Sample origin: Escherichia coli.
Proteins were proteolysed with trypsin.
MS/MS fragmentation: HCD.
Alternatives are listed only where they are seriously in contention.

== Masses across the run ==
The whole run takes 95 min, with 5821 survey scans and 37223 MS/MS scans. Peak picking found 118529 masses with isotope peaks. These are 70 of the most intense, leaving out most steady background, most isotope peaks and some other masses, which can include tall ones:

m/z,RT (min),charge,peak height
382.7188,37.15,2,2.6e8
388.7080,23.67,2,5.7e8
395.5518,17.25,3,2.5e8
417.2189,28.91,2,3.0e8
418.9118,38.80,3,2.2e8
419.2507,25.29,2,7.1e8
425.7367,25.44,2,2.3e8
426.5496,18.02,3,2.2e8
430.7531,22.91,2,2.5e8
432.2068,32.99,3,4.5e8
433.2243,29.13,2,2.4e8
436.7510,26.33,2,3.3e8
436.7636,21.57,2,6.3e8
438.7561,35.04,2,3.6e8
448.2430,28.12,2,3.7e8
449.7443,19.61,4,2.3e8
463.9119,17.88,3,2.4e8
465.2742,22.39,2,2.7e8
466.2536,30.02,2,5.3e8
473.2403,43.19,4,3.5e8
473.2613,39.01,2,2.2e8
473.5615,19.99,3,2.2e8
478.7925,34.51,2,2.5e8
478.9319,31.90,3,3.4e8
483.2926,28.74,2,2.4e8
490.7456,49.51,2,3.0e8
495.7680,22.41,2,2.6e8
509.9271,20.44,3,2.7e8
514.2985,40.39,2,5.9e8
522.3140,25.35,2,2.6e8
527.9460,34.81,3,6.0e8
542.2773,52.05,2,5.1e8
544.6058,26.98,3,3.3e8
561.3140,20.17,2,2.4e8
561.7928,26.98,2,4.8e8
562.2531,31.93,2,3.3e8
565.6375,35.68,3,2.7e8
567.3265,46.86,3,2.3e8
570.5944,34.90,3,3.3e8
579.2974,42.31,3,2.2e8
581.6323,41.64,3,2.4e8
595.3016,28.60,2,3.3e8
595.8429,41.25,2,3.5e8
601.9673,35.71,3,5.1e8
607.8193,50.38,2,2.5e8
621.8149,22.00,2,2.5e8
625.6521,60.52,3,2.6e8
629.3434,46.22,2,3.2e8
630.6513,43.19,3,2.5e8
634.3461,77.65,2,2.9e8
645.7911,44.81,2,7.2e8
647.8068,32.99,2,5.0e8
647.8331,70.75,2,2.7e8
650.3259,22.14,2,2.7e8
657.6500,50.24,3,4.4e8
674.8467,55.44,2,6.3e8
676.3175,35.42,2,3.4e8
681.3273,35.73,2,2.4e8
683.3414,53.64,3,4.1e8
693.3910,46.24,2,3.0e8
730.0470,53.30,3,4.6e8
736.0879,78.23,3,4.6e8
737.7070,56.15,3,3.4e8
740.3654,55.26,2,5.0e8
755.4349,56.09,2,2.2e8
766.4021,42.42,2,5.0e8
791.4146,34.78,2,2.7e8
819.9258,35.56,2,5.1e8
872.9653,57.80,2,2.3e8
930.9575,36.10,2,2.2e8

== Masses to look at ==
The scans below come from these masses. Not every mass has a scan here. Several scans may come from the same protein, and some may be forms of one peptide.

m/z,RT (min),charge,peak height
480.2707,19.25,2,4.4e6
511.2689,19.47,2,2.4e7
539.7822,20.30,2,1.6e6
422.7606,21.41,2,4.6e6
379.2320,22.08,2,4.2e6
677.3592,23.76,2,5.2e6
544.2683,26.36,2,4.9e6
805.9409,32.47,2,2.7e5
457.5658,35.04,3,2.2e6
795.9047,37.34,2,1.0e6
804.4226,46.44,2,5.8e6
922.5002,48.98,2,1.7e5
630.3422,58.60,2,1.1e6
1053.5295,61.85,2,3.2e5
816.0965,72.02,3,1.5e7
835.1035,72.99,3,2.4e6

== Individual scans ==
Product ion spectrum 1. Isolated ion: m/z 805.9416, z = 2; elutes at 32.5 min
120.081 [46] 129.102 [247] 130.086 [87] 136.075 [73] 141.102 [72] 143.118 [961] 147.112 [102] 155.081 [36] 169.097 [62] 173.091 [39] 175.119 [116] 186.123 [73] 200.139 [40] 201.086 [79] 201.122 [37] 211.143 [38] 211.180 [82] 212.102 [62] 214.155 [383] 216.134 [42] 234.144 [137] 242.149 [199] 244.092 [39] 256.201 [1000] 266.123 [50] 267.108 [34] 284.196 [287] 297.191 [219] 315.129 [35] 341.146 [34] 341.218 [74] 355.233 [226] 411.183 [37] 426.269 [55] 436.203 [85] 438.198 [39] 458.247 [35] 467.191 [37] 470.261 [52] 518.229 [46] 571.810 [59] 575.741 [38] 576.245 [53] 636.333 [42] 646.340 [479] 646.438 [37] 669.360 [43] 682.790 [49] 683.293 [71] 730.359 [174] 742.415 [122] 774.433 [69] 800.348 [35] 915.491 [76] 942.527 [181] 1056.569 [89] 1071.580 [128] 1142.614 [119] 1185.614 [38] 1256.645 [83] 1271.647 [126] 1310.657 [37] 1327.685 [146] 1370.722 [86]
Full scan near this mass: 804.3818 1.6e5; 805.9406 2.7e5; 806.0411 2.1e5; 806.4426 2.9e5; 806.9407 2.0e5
Possible identities: {"[+57.0215]-LIAAENPAKPLSDSK": "more likely than not"}
Fragment matches: 129.102 is y1-H2O, 130.086 is y1-NH3, 141.102 is internal PA-CO, 143.118 is a1, 147.112 is y1, 169.097 is internal PA, 173.091 is internal AE-CO, 200.139 is internal AK, 201.086 is internal AE, 201.122 is internal LS, 211.143 is internal PL, 212.102 is internal NP, 216.134 is y2-H2O, 234.144 is y2, 244.092 is internal EN, 256.201 is a2, 284.196 is b2, 297.191 is internal PAK, 315.129 is internal AEN, 341.146 is internal ENP, 355.233 is b3, 426.269 is b4, 436.203 is y4, 646.340 is y6, 669.360 is b6, 774.433 is y7, 942.527 is y9, 1056.569 is y10, 1185.614 is y11, 1256.645 is y12, 1310.657 is y13-NH3, 1327.685 is y13

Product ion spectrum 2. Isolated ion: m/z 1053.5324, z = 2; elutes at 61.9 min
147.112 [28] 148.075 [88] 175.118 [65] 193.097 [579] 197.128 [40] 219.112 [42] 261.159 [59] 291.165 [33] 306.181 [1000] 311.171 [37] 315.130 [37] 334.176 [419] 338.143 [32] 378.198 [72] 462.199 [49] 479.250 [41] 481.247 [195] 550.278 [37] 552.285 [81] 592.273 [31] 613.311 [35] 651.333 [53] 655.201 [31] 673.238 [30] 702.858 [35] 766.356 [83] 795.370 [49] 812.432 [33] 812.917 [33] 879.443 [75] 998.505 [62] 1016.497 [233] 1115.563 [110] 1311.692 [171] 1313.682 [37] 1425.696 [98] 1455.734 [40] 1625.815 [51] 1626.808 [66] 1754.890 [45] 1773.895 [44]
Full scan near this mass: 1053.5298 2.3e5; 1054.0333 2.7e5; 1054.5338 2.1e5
Possible identities: {"[+57.0215]-YLFAENPVVHLDTATSGSK": "more likely than not"}
Fragment matches: 147.112 is y1, 193.097 is a1, 197.128 is internal PV, 219.112 is internal FA, 261.159 is internal LF, 291.165 is y3, 306.181 is a2, 311.171 is internal NPV, 315.130 is internal AEN, 334.176 is b2, 378.198 is y4, 462.199 is internal FAEN, 479.250 is y5, 481.247 is b3, 550.278 is y6, 552.285 is b4, 651.333 is y7, 766.356 is y8, 795.370 is b6, 879.443 is y9, 998.505 is y10-H2O, 1016.497 is y10, 1115.563 is y11, 1311.692 is y13, 1455.734 is b12, 1625.815 is y16, 1626.808 is y16 isotope, 1754.890 is y17-H2O

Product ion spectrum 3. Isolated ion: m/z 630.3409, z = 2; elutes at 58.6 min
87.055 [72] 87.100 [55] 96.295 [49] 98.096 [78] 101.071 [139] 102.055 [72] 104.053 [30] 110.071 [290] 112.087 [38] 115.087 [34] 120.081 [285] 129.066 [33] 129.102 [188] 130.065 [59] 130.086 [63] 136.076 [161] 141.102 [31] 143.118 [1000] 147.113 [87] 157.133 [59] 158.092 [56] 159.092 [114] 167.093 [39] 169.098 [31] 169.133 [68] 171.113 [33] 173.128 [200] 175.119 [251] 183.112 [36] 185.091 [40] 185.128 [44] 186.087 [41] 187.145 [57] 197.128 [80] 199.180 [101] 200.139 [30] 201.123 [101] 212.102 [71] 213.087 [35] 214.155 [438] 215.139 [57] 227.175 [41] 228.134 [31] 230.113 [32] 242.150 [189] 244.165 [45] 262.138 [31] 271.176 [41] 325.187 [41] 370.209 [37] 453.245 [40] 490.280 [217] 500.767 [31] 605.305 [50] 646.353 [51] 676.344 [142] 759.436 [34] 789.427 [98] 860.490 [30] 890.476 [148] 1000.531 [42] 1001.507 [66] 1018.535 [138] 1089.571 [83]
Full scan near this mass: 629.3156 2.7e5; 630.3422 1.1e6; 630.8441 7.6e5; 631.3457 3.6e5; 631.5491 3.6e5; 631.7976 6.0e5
Possible identities: {"[+57.0215]-LAQTIADMALR": "more likely than not"}
Fragment matches: 101.071 is imm(Q), 104.053 is imm(M), 112.087 is imm(R-NH3), 143.118 is a1, 157.133 is internal IA-CO, 158.092 is y1-NH3, 171.113 is b1, 175.119 is y1, 185.128 is internal IA, 187.145 is internal TI-CO, 197.128 is internal TI-H2O, 212.102 is internal QT-H2O, 214.155 is a2, 215.139 is internal TI, 230.113 is internal QT, 242.150 is b2, 271.176 is y2-NH3, 370.209 is b3, 453.245 is b4-H2O, 490.280 is y4, 500.767 is y9-H2O++, 605.305 is y5, 676.344 is y6, 789.427 is y7, 890.476 is y8, 1000.531 is y9-H2O, 1001.507 is y9-NH3, 1018.535 is y9, 1089.571 is y10

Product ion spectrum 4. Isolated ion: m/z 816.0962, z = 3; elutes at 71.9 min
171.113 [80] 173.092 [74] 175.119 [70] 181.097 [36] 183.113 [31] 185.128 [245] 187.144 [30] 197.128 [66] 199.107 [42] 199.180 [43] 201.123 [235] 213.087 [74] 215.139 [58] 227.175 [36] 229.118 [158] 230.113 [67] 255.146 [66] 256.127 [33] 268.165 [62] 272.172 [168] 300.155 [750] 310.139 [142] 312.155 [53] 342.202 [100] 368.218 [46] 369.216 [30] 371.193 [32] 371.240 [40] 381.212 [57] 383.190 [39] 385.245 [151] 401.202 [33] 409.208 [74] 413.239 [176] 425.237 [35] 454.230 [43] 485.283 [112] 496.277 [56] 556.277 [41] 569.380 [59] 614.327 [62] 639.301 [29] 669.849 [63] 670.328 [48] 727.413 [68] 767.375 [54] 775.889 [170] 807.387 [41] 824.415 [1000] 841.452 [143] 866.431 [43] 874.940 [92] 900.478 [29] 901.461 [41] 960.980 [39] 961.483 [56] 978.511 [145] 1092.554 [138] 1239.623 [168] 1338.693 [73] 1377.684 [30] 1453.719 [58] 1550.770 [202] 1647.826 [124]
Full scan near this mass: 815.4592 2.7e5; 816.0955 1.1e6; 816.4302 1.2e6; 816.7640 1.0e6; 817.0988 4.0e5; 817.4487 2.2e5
Possible identities: {"ALDILTATPPDVFNHNLENVPR": "almost certain"}
Fragment matches: 171.113 is internal TP-CO, 173.092 is internal TA, 175.119 is y1, 181.097 is internal TP-H2O, 185.128 is b2, 187.144 is internal LT-CO, 197.128 is internal VP, 199.107 is internal TP, 199.180 is internal IL-CO, 201.123 is internal LD-CO, 213.087 is internal PD, 215.139 is internal LT, 227.175 is internal IL, 229.118 is internal LD, 255.146 is y2-NH3, 272.172 is y2, 300.155 is b3, 310.139 is internal PPD, 312.155 is internal PDV, 342.202 is internal LDI, 371.193 is internal TATP, 371.240 is y3, 385.245 is a4, 409.208 is internal PPDV, 413.239 is b4, 485.283 is y4, 556.277 is internal PPDVF, 614.327 is y5, 669.849 is y11++, 727.413 is y6, 767.375 is y13-NH3++, 775.889 is y13++, 824.415 is y14++, 841.452 is y7, 866.431 is y15-NH3++, 874.940 is y15++, 901.461 is y16-H2O++, 960.980 is y17++, 961.483 is y8-NH3, 978.511 is y8, 1092.554 is y9, 1239.623 is y10, 1338.693 is y11, 1453.719 is y12, 1550.770 is y13, 1647.826 is y14

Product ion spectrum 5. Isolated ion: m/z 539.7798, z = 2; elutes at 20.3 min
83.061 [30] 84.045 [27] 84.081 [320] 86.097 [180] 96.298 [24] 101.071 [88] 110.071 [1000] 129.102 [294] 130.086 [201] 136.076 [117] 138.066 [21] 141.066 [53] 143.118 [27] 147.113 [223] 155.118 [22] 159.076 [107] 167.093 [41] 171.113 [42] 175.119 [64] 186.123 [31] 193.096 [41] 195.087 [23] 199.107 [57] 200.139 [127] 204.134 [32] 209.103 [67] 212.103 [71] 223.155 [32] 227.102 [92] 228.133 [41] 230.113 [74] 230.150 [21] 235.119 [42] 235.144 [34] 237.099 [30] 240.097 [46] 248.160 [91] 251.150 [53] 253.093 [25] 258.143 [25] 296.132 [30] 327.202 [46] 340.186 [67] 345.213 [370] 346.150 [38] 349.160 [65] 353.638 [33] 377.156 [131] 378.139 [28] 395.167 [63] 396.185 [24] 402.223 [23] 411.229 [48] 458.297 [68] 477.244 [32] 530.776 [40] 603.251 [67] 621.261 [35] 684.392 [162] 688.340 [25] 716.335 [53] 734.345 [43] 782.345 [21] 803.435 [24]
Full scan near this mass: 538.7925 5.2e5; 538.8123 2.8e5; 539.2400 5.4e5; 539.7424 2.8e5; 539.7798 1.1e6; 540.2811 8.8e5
Possible identities: {"[+57.0215]-EAHPEIPTK": "about even", "E[+57.0215]AHPEIPTK": "less likely"}
The peaks do not settle the modification site.
Fragment matches under the best match: 84.045 is imm(E-H2O), 84.081 is imm(K-NH3), 86.097 is imm(L/I), 110.071 is imm(H), 129.102 is y1-H2O, 130.086 is y1-NH3, 147.113 is y1, 159.076 is a1, 171.113 is internal PT-CO, 199.107 is internal PT, 209.103 is internal AH, 227.102 is internal PE, 230.113 is a2, 230.150 is y2-H2O, 235.119 is internal HP, 240.097 is b2-H2O, 248.160 is y2, 327.202 is y3-H2O, 340.186 is internal PEI, 345.213 is y3, 377.156 is b3-H2O, 395.167 is b3, 402.223 is y7-H2O++, 411.229 is y7++, 458.297 is y4, 477.244 is internal HPEI, 530.776 is parent-H2O++, 603.251 is b5-H2O, 621.261 is b5, 684.392 is y6, 716.335 is b6-H2O, 734.345 is b6, 803.435 is y7-H2O

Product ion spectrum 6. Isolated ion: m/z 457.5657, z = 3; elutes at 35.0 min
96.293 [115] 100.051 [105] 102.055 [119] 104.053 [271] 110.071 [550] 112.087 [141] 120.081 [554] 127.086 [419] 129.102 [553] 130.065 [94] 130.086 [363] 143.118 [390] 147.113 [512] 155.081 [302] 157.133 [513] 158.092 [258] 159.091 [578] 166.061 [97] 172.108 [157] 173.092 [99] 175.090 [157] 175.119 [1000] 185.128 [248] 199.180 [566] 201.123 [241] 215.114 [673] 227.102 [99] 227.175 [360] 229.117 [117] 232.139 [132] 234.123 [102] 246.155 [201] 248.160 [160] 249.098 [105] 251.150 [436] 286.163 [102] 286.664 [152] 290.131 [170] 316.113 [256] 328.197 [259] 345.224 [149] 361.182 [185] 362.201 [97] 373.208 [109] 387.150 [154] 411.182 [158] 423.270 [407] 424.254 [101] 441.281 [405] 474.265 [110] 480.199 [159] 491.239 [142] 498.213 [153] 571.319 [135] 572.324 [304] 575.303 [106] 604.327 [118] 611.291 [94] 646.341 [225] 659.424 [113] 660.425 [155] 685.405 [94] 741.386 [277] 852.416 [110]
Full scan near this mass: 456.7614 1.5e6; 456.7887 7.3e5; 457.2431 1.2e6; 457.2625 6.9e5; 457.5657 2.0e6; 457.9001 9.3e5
Possible identities: {"LAMWQHLENTK": "almost certain"}
Fragment matches: 102.055 is imm(E), 104.053 is imm(M), 110.071 is imm(H), 129.102 is y1-H2O, 130.086 is y1-NH3, 147.113 is y1, 157.133 is a2, 159.091 is imm(W), 173.092 is y3-NH3++, 185.128 is b2, 248.160 is y2, 362.201 is y3, 491.239 is y4, 604.327 is y5, 741.386 is y6, 852.416 is y7-NH3
Another precursor seems to contribute: IHC[+57.0215]SILAEDAIK (3+, m/z 457.24): 251.150 is b2, 411.182 is b3, 498.213 is b4, 575.303 is y5, 611.291 is b5, 646.341 is y6

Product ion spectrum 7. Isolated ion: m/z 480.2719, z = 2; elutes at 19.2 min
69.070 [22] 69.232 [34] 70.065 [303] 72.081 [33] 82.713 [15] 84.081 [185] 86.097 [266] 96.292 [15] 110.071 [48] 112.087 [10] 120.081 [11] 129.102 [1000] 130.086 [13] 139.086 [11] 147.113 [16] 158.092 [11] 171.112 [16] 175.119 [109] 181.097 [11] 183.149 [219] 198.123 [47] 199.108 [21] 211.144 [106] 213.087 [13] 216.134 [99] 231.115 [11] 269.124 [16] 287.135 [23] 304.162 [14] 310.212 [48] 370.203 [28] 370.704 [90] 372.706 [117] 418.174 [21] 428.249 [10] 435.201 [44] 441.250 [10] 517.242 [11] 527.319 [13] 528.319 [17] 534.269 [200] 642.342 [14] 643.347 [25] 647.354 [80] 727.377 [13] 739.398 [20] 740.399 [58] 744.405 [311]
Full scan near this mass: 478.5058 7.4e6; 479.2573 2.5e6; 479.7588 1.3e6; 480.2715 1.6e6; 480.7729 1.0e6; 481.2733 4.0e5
Possible identities: {"SKPIVMER": "almost certain"}
Fragment matches: 70.065 is imm(P), 72.081 is imm(V), 84.081 is imm(K-NH3), 86.097 is imm(L/I), 112.087 is imm(R-NH3), 158.092 is y1-NH3, 175.119 is y1, 183.149 is internal PI-CO, 198.123 is b2-H2O, 199.108 is b2-NH3, 211.144 is internal PI, 216.134 is b2, 231.115 is internal VM, 287.135 is y2-NH3, 304.162 is y2, 310.212 is internal PIV, 372.706 is y6++, 418.174 is y3-NH3, 435.201 is y3, 441.250 is internal PIVM, 517.242 is y4-NH3, 534.269 is y4, 647.354 is y5, 727.377 is y6-NH3, 744.405 is y6

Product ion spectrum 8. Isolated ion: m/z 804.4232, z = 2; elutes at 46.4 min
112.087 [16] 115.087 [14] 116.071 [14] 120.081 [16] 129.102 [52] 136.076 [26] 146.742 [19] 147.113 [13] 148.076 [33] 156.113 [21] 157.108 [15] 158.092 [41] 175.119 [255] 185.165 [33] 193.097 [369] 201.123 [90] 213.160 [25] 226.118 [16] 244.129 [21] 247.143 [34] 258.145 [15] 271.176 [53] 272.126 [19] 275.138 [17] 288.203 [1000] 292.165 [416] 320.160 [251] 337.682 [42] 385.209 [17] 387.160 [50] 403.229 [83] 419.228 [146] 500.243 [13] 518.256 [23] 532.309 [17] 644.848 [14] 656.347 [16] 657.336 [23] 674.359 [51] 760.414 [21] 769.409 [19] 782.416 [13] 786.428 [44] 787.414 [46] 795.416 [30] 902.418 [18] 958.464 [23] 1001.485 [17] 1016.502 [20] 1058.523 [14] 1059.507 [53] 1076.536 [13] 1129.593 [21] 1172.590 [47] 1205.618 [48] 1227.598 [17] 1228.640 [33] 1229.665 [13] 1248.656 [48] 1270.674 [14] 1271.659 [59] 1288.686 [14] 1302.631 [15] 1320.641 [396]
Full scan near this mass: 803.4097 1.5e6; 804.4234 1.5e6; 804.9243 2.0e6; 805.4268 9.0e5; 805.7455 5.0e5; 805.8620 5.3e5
Possible identities: {"[+57.0215]-YVVITSVDRDDLR": "more likely than not"}
Fragment matches: 112.087 is imm(R-NH3), 136.076 is imm(Y), 157.108 is y1-H2O, 158.092 is y1-NH3, 175.119 is y1, 185.165 is internal VI-CO, 193.097 is a1, 213.160 is internal VI, 271.176 is y2-NH3, 288.203 is y2, 292.165 is a2, 320.160 is b2, 387.160 is internal DRD, 403.229 is y3, 419.228 is b3, 500.243 is y4-H2O, 518.256 is y4, 532.309 is b4, 644.848 is y11++, 656.347 is y5-H2O, 657.336 is y5-NH3, 674.359 is y5, 795.416 is parent-H2O++, 958.464 is y8-NH3, 1058.523 is y9-H2O, 1059.507 is y9-NH3, 1076.536 is y9, 1172.590 is y10-NH3, 1205.618 is b10, 1270.674 is y11-H2O, 1271.659 is y11-NH3, 1288.686 is y11, 1302.631 is b11-H2O, 1320.641 is b11

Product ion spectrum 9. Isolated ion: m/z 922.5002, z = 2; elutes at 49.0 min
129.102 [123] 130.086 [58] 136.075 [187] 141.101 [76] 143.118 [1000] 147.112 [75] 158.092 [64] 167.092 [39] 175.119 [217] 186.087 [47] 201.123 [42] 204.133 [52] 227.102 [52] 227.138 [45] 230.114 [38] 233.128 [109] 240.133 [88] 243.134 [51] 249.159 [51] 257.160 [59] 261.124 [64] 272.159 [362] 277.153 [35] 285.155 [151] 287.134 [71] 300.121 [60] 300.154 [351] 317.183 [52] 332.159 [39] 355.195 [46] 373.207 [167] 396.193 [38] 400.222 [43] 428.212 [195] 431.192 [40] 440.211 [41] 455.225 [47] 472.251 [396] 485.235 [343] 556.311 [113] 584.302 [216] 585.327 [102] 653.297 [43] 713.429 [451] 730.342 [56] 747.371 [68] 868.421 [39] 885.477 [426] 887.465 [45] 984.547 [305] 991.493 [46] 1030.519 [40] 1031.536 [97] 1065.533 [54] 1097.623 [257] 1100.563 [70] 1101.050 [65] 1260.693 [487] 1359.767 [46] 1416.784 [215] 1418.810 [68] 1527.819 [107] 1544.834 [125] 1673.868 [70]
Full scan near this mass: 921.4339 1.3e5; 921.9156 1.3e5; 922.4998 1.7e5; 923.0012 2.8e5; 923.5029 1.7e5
Possible identities: {"[+57.0215]-IEQGVYLVGDKLPAER": "highly likely"}
Fragment matches: 136.075 is imm(Y), 143.118 is a1, 158.092 is y1-NH3, 175.119 is y1, 186.087 is internal QG, 249.159 is internal YL-CO, 272.159 is a2, 277.153 is internal YL, 285.155 is internal QGV, 287.134 is y2-NH3, 300.154 is b2, 400.222 is a3, 428.212 is b3, 455.225 is y4-NH3, 472.251 is y4, 485.235 is b4, 556.311 is a5, 584.302 is b5, 585.327 is y5, 713.429 is y6, 730.342 is b6-NH3, 747.371 is b6, 885.477 is y8, 984.547 is y9, 1097.623 is y10, 1260.693 is y11, 1359.767 is y12, 1416.784 is y13, 1527.819 is y14-NH3, 1544.834 is y14, 1673.868 is y15

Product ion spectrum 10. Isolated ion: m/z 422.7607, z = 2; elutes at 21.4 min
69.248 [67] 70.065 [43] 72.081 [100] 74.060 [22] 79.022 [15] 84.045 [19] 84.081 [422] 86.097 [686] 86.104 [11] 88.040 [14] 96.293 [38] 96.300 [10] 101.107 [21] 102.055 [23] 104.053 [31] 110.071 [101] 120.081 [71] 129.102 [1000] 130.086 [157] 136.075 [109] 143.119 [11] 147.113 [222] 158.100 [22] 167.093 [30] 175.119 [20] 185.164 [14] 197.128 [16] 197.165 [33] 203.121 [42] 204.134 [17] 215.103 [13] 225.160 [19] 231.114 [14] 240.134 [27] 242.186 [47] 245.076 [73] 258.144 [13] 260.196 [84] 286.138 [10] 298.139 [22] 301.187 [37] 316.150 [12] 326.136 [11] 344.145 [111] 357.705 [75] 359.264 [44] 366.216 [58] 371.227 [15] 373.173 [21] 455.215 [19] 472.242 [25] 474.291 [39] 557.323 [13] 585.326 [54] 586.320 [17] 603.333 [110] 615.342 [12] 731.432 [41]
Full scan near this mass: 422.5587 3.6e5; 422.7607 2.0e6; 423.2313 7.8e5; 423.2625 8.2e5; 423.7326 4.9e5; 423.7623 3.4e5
Possible identities: {"LKEDVLK": "almost certain"}
Fragment matches: 72.081 is imm(V), 84.045 is imm(E-H2O), 84.081 is imm(K-NH3), 86.097 is imm(L/I), 88.040 is imm(D), 101.107 is imm(K), 102.055 is imm(E), 129.102 is y1-H2O, 130.086 is y1-NH3, 147.113 is y1, 225.160 is b2-NH3, 242.186 is b2, 260.196 is y2, 326.136 is internal EDV-H2O, 344.145 is internal EDV, 357.705 is y6-NH3++, 359.264 is y3, 366.216 is y6++, 371.227 is b3, 373.173 is internal KED, 472.242 is internal KEDV, 474.291 is y4, 585.326 is b5, 603.333 is y5, 731.432 is y6

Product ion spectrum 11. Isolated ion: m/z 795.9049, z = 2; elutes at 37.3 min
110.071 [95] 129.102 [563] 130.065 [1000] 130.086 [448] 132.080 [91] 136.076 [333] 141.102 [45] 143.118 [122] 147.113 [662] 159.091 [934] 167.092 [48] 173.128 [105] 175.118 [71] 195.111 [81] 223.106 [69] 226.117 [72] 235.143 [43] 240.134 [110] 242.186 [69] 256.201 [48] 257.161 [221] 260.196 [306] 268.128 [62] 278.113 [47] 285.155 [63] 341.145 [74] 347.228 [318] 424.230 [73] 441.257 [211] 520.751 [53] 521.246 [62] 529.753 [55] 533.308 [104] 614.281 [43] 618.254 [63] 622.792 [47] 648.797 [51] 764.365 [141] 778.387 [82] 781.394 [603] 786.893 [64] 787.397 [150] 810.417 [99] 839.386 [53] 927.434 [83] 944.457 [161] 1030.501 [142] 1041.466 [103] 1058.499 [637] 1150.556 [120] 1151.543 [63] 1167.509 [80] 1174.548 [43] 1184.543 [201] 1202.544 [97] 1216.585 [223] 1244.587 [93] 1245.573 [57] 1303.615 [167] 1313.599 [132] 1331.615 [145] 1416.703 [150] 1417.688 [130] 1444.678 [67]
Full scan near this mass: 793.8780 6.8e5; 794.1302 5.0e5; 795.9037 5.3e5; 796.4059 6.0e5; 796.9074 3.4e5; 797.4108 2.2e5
Possible identities: {"[+57.0215]-QVRPGADYNWSLK": "about even"}
Fragment matches: 129.102 is y1-H2O, 130.086 is y1-NH3, 136.076 is imm(Y), 147.113 is y1, 159.091 is imm(W), 226.117 is internal PGA, 242.186 is y2-H2O, 257.161 is a2, 260.196 is y2, 268.128 is b2-NH3, 278.113 is internal YN, 285.155 is b2, 341.145 is internal PGAD, 347.228 is y3, 424.230 is b3-NH3, 441.257 is b3, 520.751 is b9-H2O++, 529.753 is b9++, 533.308 is y4, 614.281 is b10-NH3++, 618.254 is internal PGADYN, 622.792 is b10++, 764.365 is b7-NH3, 781.394 is b7, 786.893 is parent-H2O++, 787.397 is parent-NH3++, 810.417 is y6, 927.434 is b8-NH3, 944.457 is b8, 1030.501 is a9, 1041.466 is b9-NH3, 1058.499 is b9, 1150.556 is y10, 1216.585 is a10, 1244.587 is b10, 1303.615 is a11, 1313.599 is b11-H2O, 1331.615 is b11

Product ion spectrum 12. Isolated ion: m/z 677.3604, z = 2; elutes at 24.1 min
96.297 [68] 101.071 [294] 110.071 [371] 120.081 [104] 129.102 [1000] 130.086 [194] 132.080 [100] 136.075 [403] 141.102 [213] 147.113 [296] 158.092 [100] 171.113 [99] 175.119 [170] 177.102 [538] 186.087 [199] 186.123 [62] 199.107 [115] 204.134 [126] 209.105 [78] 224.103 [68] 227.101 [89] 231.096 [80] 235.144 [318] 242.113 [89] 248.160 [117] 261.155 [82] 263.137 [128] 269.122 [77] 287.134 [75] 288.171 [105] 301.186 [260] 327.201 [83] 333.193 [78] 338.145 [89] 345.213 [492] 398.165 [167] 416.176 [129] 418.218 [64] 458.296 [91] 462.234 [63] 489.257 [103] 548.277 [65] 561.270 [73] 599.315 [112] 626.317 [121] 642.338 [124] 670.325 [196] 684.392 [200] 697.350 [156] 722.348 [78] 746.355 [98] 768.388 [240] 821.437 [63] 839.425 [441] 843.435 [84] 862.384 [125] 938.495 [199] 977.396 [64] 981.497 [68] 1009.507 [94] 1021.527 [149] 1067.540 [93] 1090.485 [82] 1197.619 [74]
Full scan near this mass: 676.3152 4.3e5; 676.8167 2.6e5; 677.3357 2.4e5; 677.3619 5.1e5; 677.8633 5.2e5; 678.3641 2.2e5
Possible identities: {"[+57.0215]-FKEAHPEIPTK": "more likely than not", "FK[+57.0215]EAHPEIPTK": "less likely"}
The peaks do not settle the modification site.
Fragment matches under the best match: 110.071 is imm(H), 120.081 is imm(F), 129.102 is y1-H2O, 130.086 is y1-NH3, 147.113 is y1, 177.102 is a1, 248.160 is y2, 327.201 is y3-H2O, 333.193 is b2, 338.145 is internal EAH, 345.213 is y3, 458.296 is y4, 462.234 is b3, 642.338 is a5, 670.325 is b5, 684.392 is y6, 1009.507 is b8, 1021.527 is y9

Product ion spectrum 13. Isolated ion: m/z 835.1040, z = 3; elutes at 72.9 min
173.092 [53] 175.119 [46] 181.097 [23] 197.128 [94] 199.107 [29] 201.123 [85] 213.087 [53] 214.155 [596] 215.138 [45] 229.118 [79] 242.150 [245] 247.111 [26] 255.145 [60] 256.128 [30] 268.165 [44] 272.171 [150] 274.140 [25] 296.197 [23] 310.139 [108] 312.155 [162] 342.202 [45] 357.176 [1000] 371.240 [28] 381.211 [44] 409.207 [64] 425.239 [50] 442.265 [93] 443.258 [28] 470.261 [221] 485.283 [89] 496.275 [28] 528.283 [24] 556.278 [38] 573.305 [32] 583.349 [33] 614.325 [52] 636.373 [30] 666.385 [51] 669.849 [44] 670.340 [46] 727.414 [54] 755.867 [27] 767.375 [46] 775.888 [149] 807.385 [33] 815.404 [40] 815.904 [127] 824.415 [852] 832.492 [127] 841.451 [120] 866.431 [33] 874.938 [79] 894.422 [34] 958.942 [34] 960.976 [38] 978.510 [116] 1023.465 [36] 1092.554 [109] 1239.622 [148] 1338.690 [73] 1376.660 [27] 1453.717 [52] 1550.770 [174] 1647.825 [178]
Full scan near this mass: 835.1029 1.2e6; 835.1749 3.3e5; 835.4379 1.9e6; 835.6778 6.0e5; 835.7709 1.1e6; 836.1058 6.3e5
Compared with scan 4, the neutral mass is about 57.02 Da heavier. The peaks in common include scan 4's y11++, y12, y13, y13++, y14, y14++, y15++ and y17++. Moved by the same mass: that scan's b2 to 242.150, b3 to 357.176, b4 to 470.261.
Possible identities: {"[+57.0215]-ALDILTATPPDVFNHNLENVPR": "more likely than not"}
Fragment matches: 173.092 is internal TA, 175.119 is y1, 181.097 is internal TP-H2O, 197.128 is internal VP, 199.107 is internal TP, 201.123 is internal LD-CO, 213.087 is internal PD, 214.155 is a2, 215.138 is internal LT, 229.118 is internal LD, 242.150 is b2, 255.145 is y2-NH3, 256.128 is internal TAT-H2O, 272.171 is y2, 274.140 is internal TAT, 310.139 is internal PPD, 312.155 is internal PDV, 342.202 is internal LDI, 357.176 is b3, 371.240 is y3, 409.207 is internal PPDV, 442.265 is a4, 470.261 is b4, 485.283 is y4, 556.278 is internal PPDVF, 583.349 is b5, 614.325 is y5, 666.385 is b6-H2O, 669.849 is y11++, 727.414 is y6, 767.375 is y13-NH3++, 775.888 is y13++, 815.404 is y14-H2O++, 815.904 is y14-NH3++, 824.415 is y14++, 841.451 is y7, 866.431 is y15-NH3++, 874.938 is y15++, 960.976 is y17++, 978.510 is y8, 1092.554 is y9, 1239.622 is y10, 1338.690 is y11, 1453.717 is y12, 1550.770 is y13, 1647.825 is y14

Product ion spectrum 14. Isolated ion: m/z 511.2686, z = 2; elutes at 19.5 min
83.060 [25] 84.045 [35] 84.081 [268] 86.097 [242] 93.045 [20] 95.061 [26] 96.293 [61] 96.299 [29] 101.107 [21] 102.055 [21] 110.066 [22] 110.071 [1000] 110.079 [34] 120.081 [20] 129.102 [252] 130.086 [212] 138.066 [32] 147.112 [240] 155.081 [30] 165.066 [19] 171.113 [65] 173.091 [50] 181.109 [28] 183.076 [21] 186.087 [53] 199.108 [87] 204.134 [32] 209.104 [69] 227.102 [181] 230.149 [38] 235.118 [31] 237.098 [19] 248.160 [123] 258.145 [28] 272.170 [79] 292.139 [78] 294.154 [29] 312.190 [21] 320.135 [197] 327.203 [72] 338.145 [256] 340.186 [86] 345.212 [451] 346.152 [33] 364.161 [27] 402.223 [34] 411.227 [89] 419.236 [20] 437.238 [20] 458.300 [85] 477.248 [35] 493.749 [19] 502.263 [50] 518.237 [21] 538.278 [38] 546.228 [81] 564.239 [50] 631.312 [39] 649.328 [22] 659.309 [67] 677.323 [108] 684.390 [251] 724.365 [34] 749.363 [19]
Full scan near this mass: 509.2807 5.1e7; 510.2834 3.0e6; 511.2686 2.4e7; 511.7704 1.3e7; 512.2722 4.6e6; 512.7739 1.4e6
Possible identities: {"EAHPEIPTK": "almost certain"}
Fragment matches: 84.045 is imm(E-H2O), 84.081 is imm(K-NH3), 86.097 is imm(L/I), 101.107 is imm(K), 102.055 is a1, 110.071 is imm(H), 129.102 is y1-H2O, 130.086 is y1-NH3, 147.112 is y1, 171.113 is internal PT-CO, 173.091 is a2, 181.109 is internal AH-CO, 183.076 is b2-H2O, 199.108 is internal PT, 209.104 is internal AH, 227.102 is internal PE, 230.149 is y2-H2O, 235.118 is internal HP, 248.160 is y2, 312.190 is internal IPT, 320.135 is b3-H2O, 327.203 is y3-H2O, 338.145 is b3, 340.186 is internal PEI, 345.212 is y3, 346.152 is internal HPE-H2O, 364.161 is internal HPE, 402.223 is y7-H2O++, 411.227 is y7++, 437.238 is internal PEIP, 458.300 is y4, 502.263 is parent-H2O++, 546.228 is b5-H2O, 564.239 is b5, 649.328 is a6, 659.309 is b6-H2O, 677.323 is b6, 684.390 is y6

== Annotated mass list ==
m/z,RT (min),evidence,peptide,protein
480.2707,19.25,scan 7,SKPIVMER,lipA
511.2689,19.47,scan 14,EAHPEIPTK,lipA
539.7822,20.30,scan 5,[+57.0215]-EAHPEIPTK (only a guess),"lipA, if the peptide is right"
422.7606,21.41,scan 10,LKEDVLK,rpoN
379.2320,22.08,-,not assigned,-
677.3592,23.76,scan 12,[+57.0215]-FKEAHPEIPTK (uncertain),"lipA, if the peptide is right"
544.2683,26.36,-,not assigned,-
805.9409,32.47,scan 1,[+57.0215]-LIAAENPAKPLSDSK (uncertain),"rpoN, if the peptide is right"
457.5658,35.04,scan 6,LAMWQHLENTK,exuR
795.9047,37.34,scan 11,[+57.0215]-QVRPGADYNWSLK (uncertain),"lipA, if the peptide is right"
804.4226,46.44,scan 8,[+57.0215]-YVVITSVDRDDLR (uncertain),"lipA, if the peptide is right"
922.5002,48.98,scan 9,[+57.0215]-IEQGVYLVGDKLPAER,exuR
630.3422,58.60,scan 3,[+57.0215]-LAQTIADMALR (uncertain),"lipA, if the peptide is right"
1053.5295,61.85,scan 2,[+57.0215]-YLFAENPVVHLDTATSGSK (uncertain),"exuR, if the peptide is right"
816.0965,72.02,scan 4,ALDILTATPPDVFNHNLENVPR,lipA
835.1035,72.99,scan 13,[+57.0215]-ALDILTATPPDVFNHNLENVPR (uncertain),"lipA, if the peptide is right"

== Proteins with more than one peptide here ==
- Scans 4, 7 and 14: 3 peptides of Lipoyl synthase (lipA, P60718). These scans cover residues 2-9, 179-200 and 223-231 of its 321 residues. Scans 3, 5, 8, 11, 12 and 13 may belong here too.
- Scans 6 and 9: 2 peptides of Exu regulon transcriptional regulator (exuR, P0ACL3). These scans cover residues 21-36 and 212-222 of its 258 residues. Scan 2 may belong here too.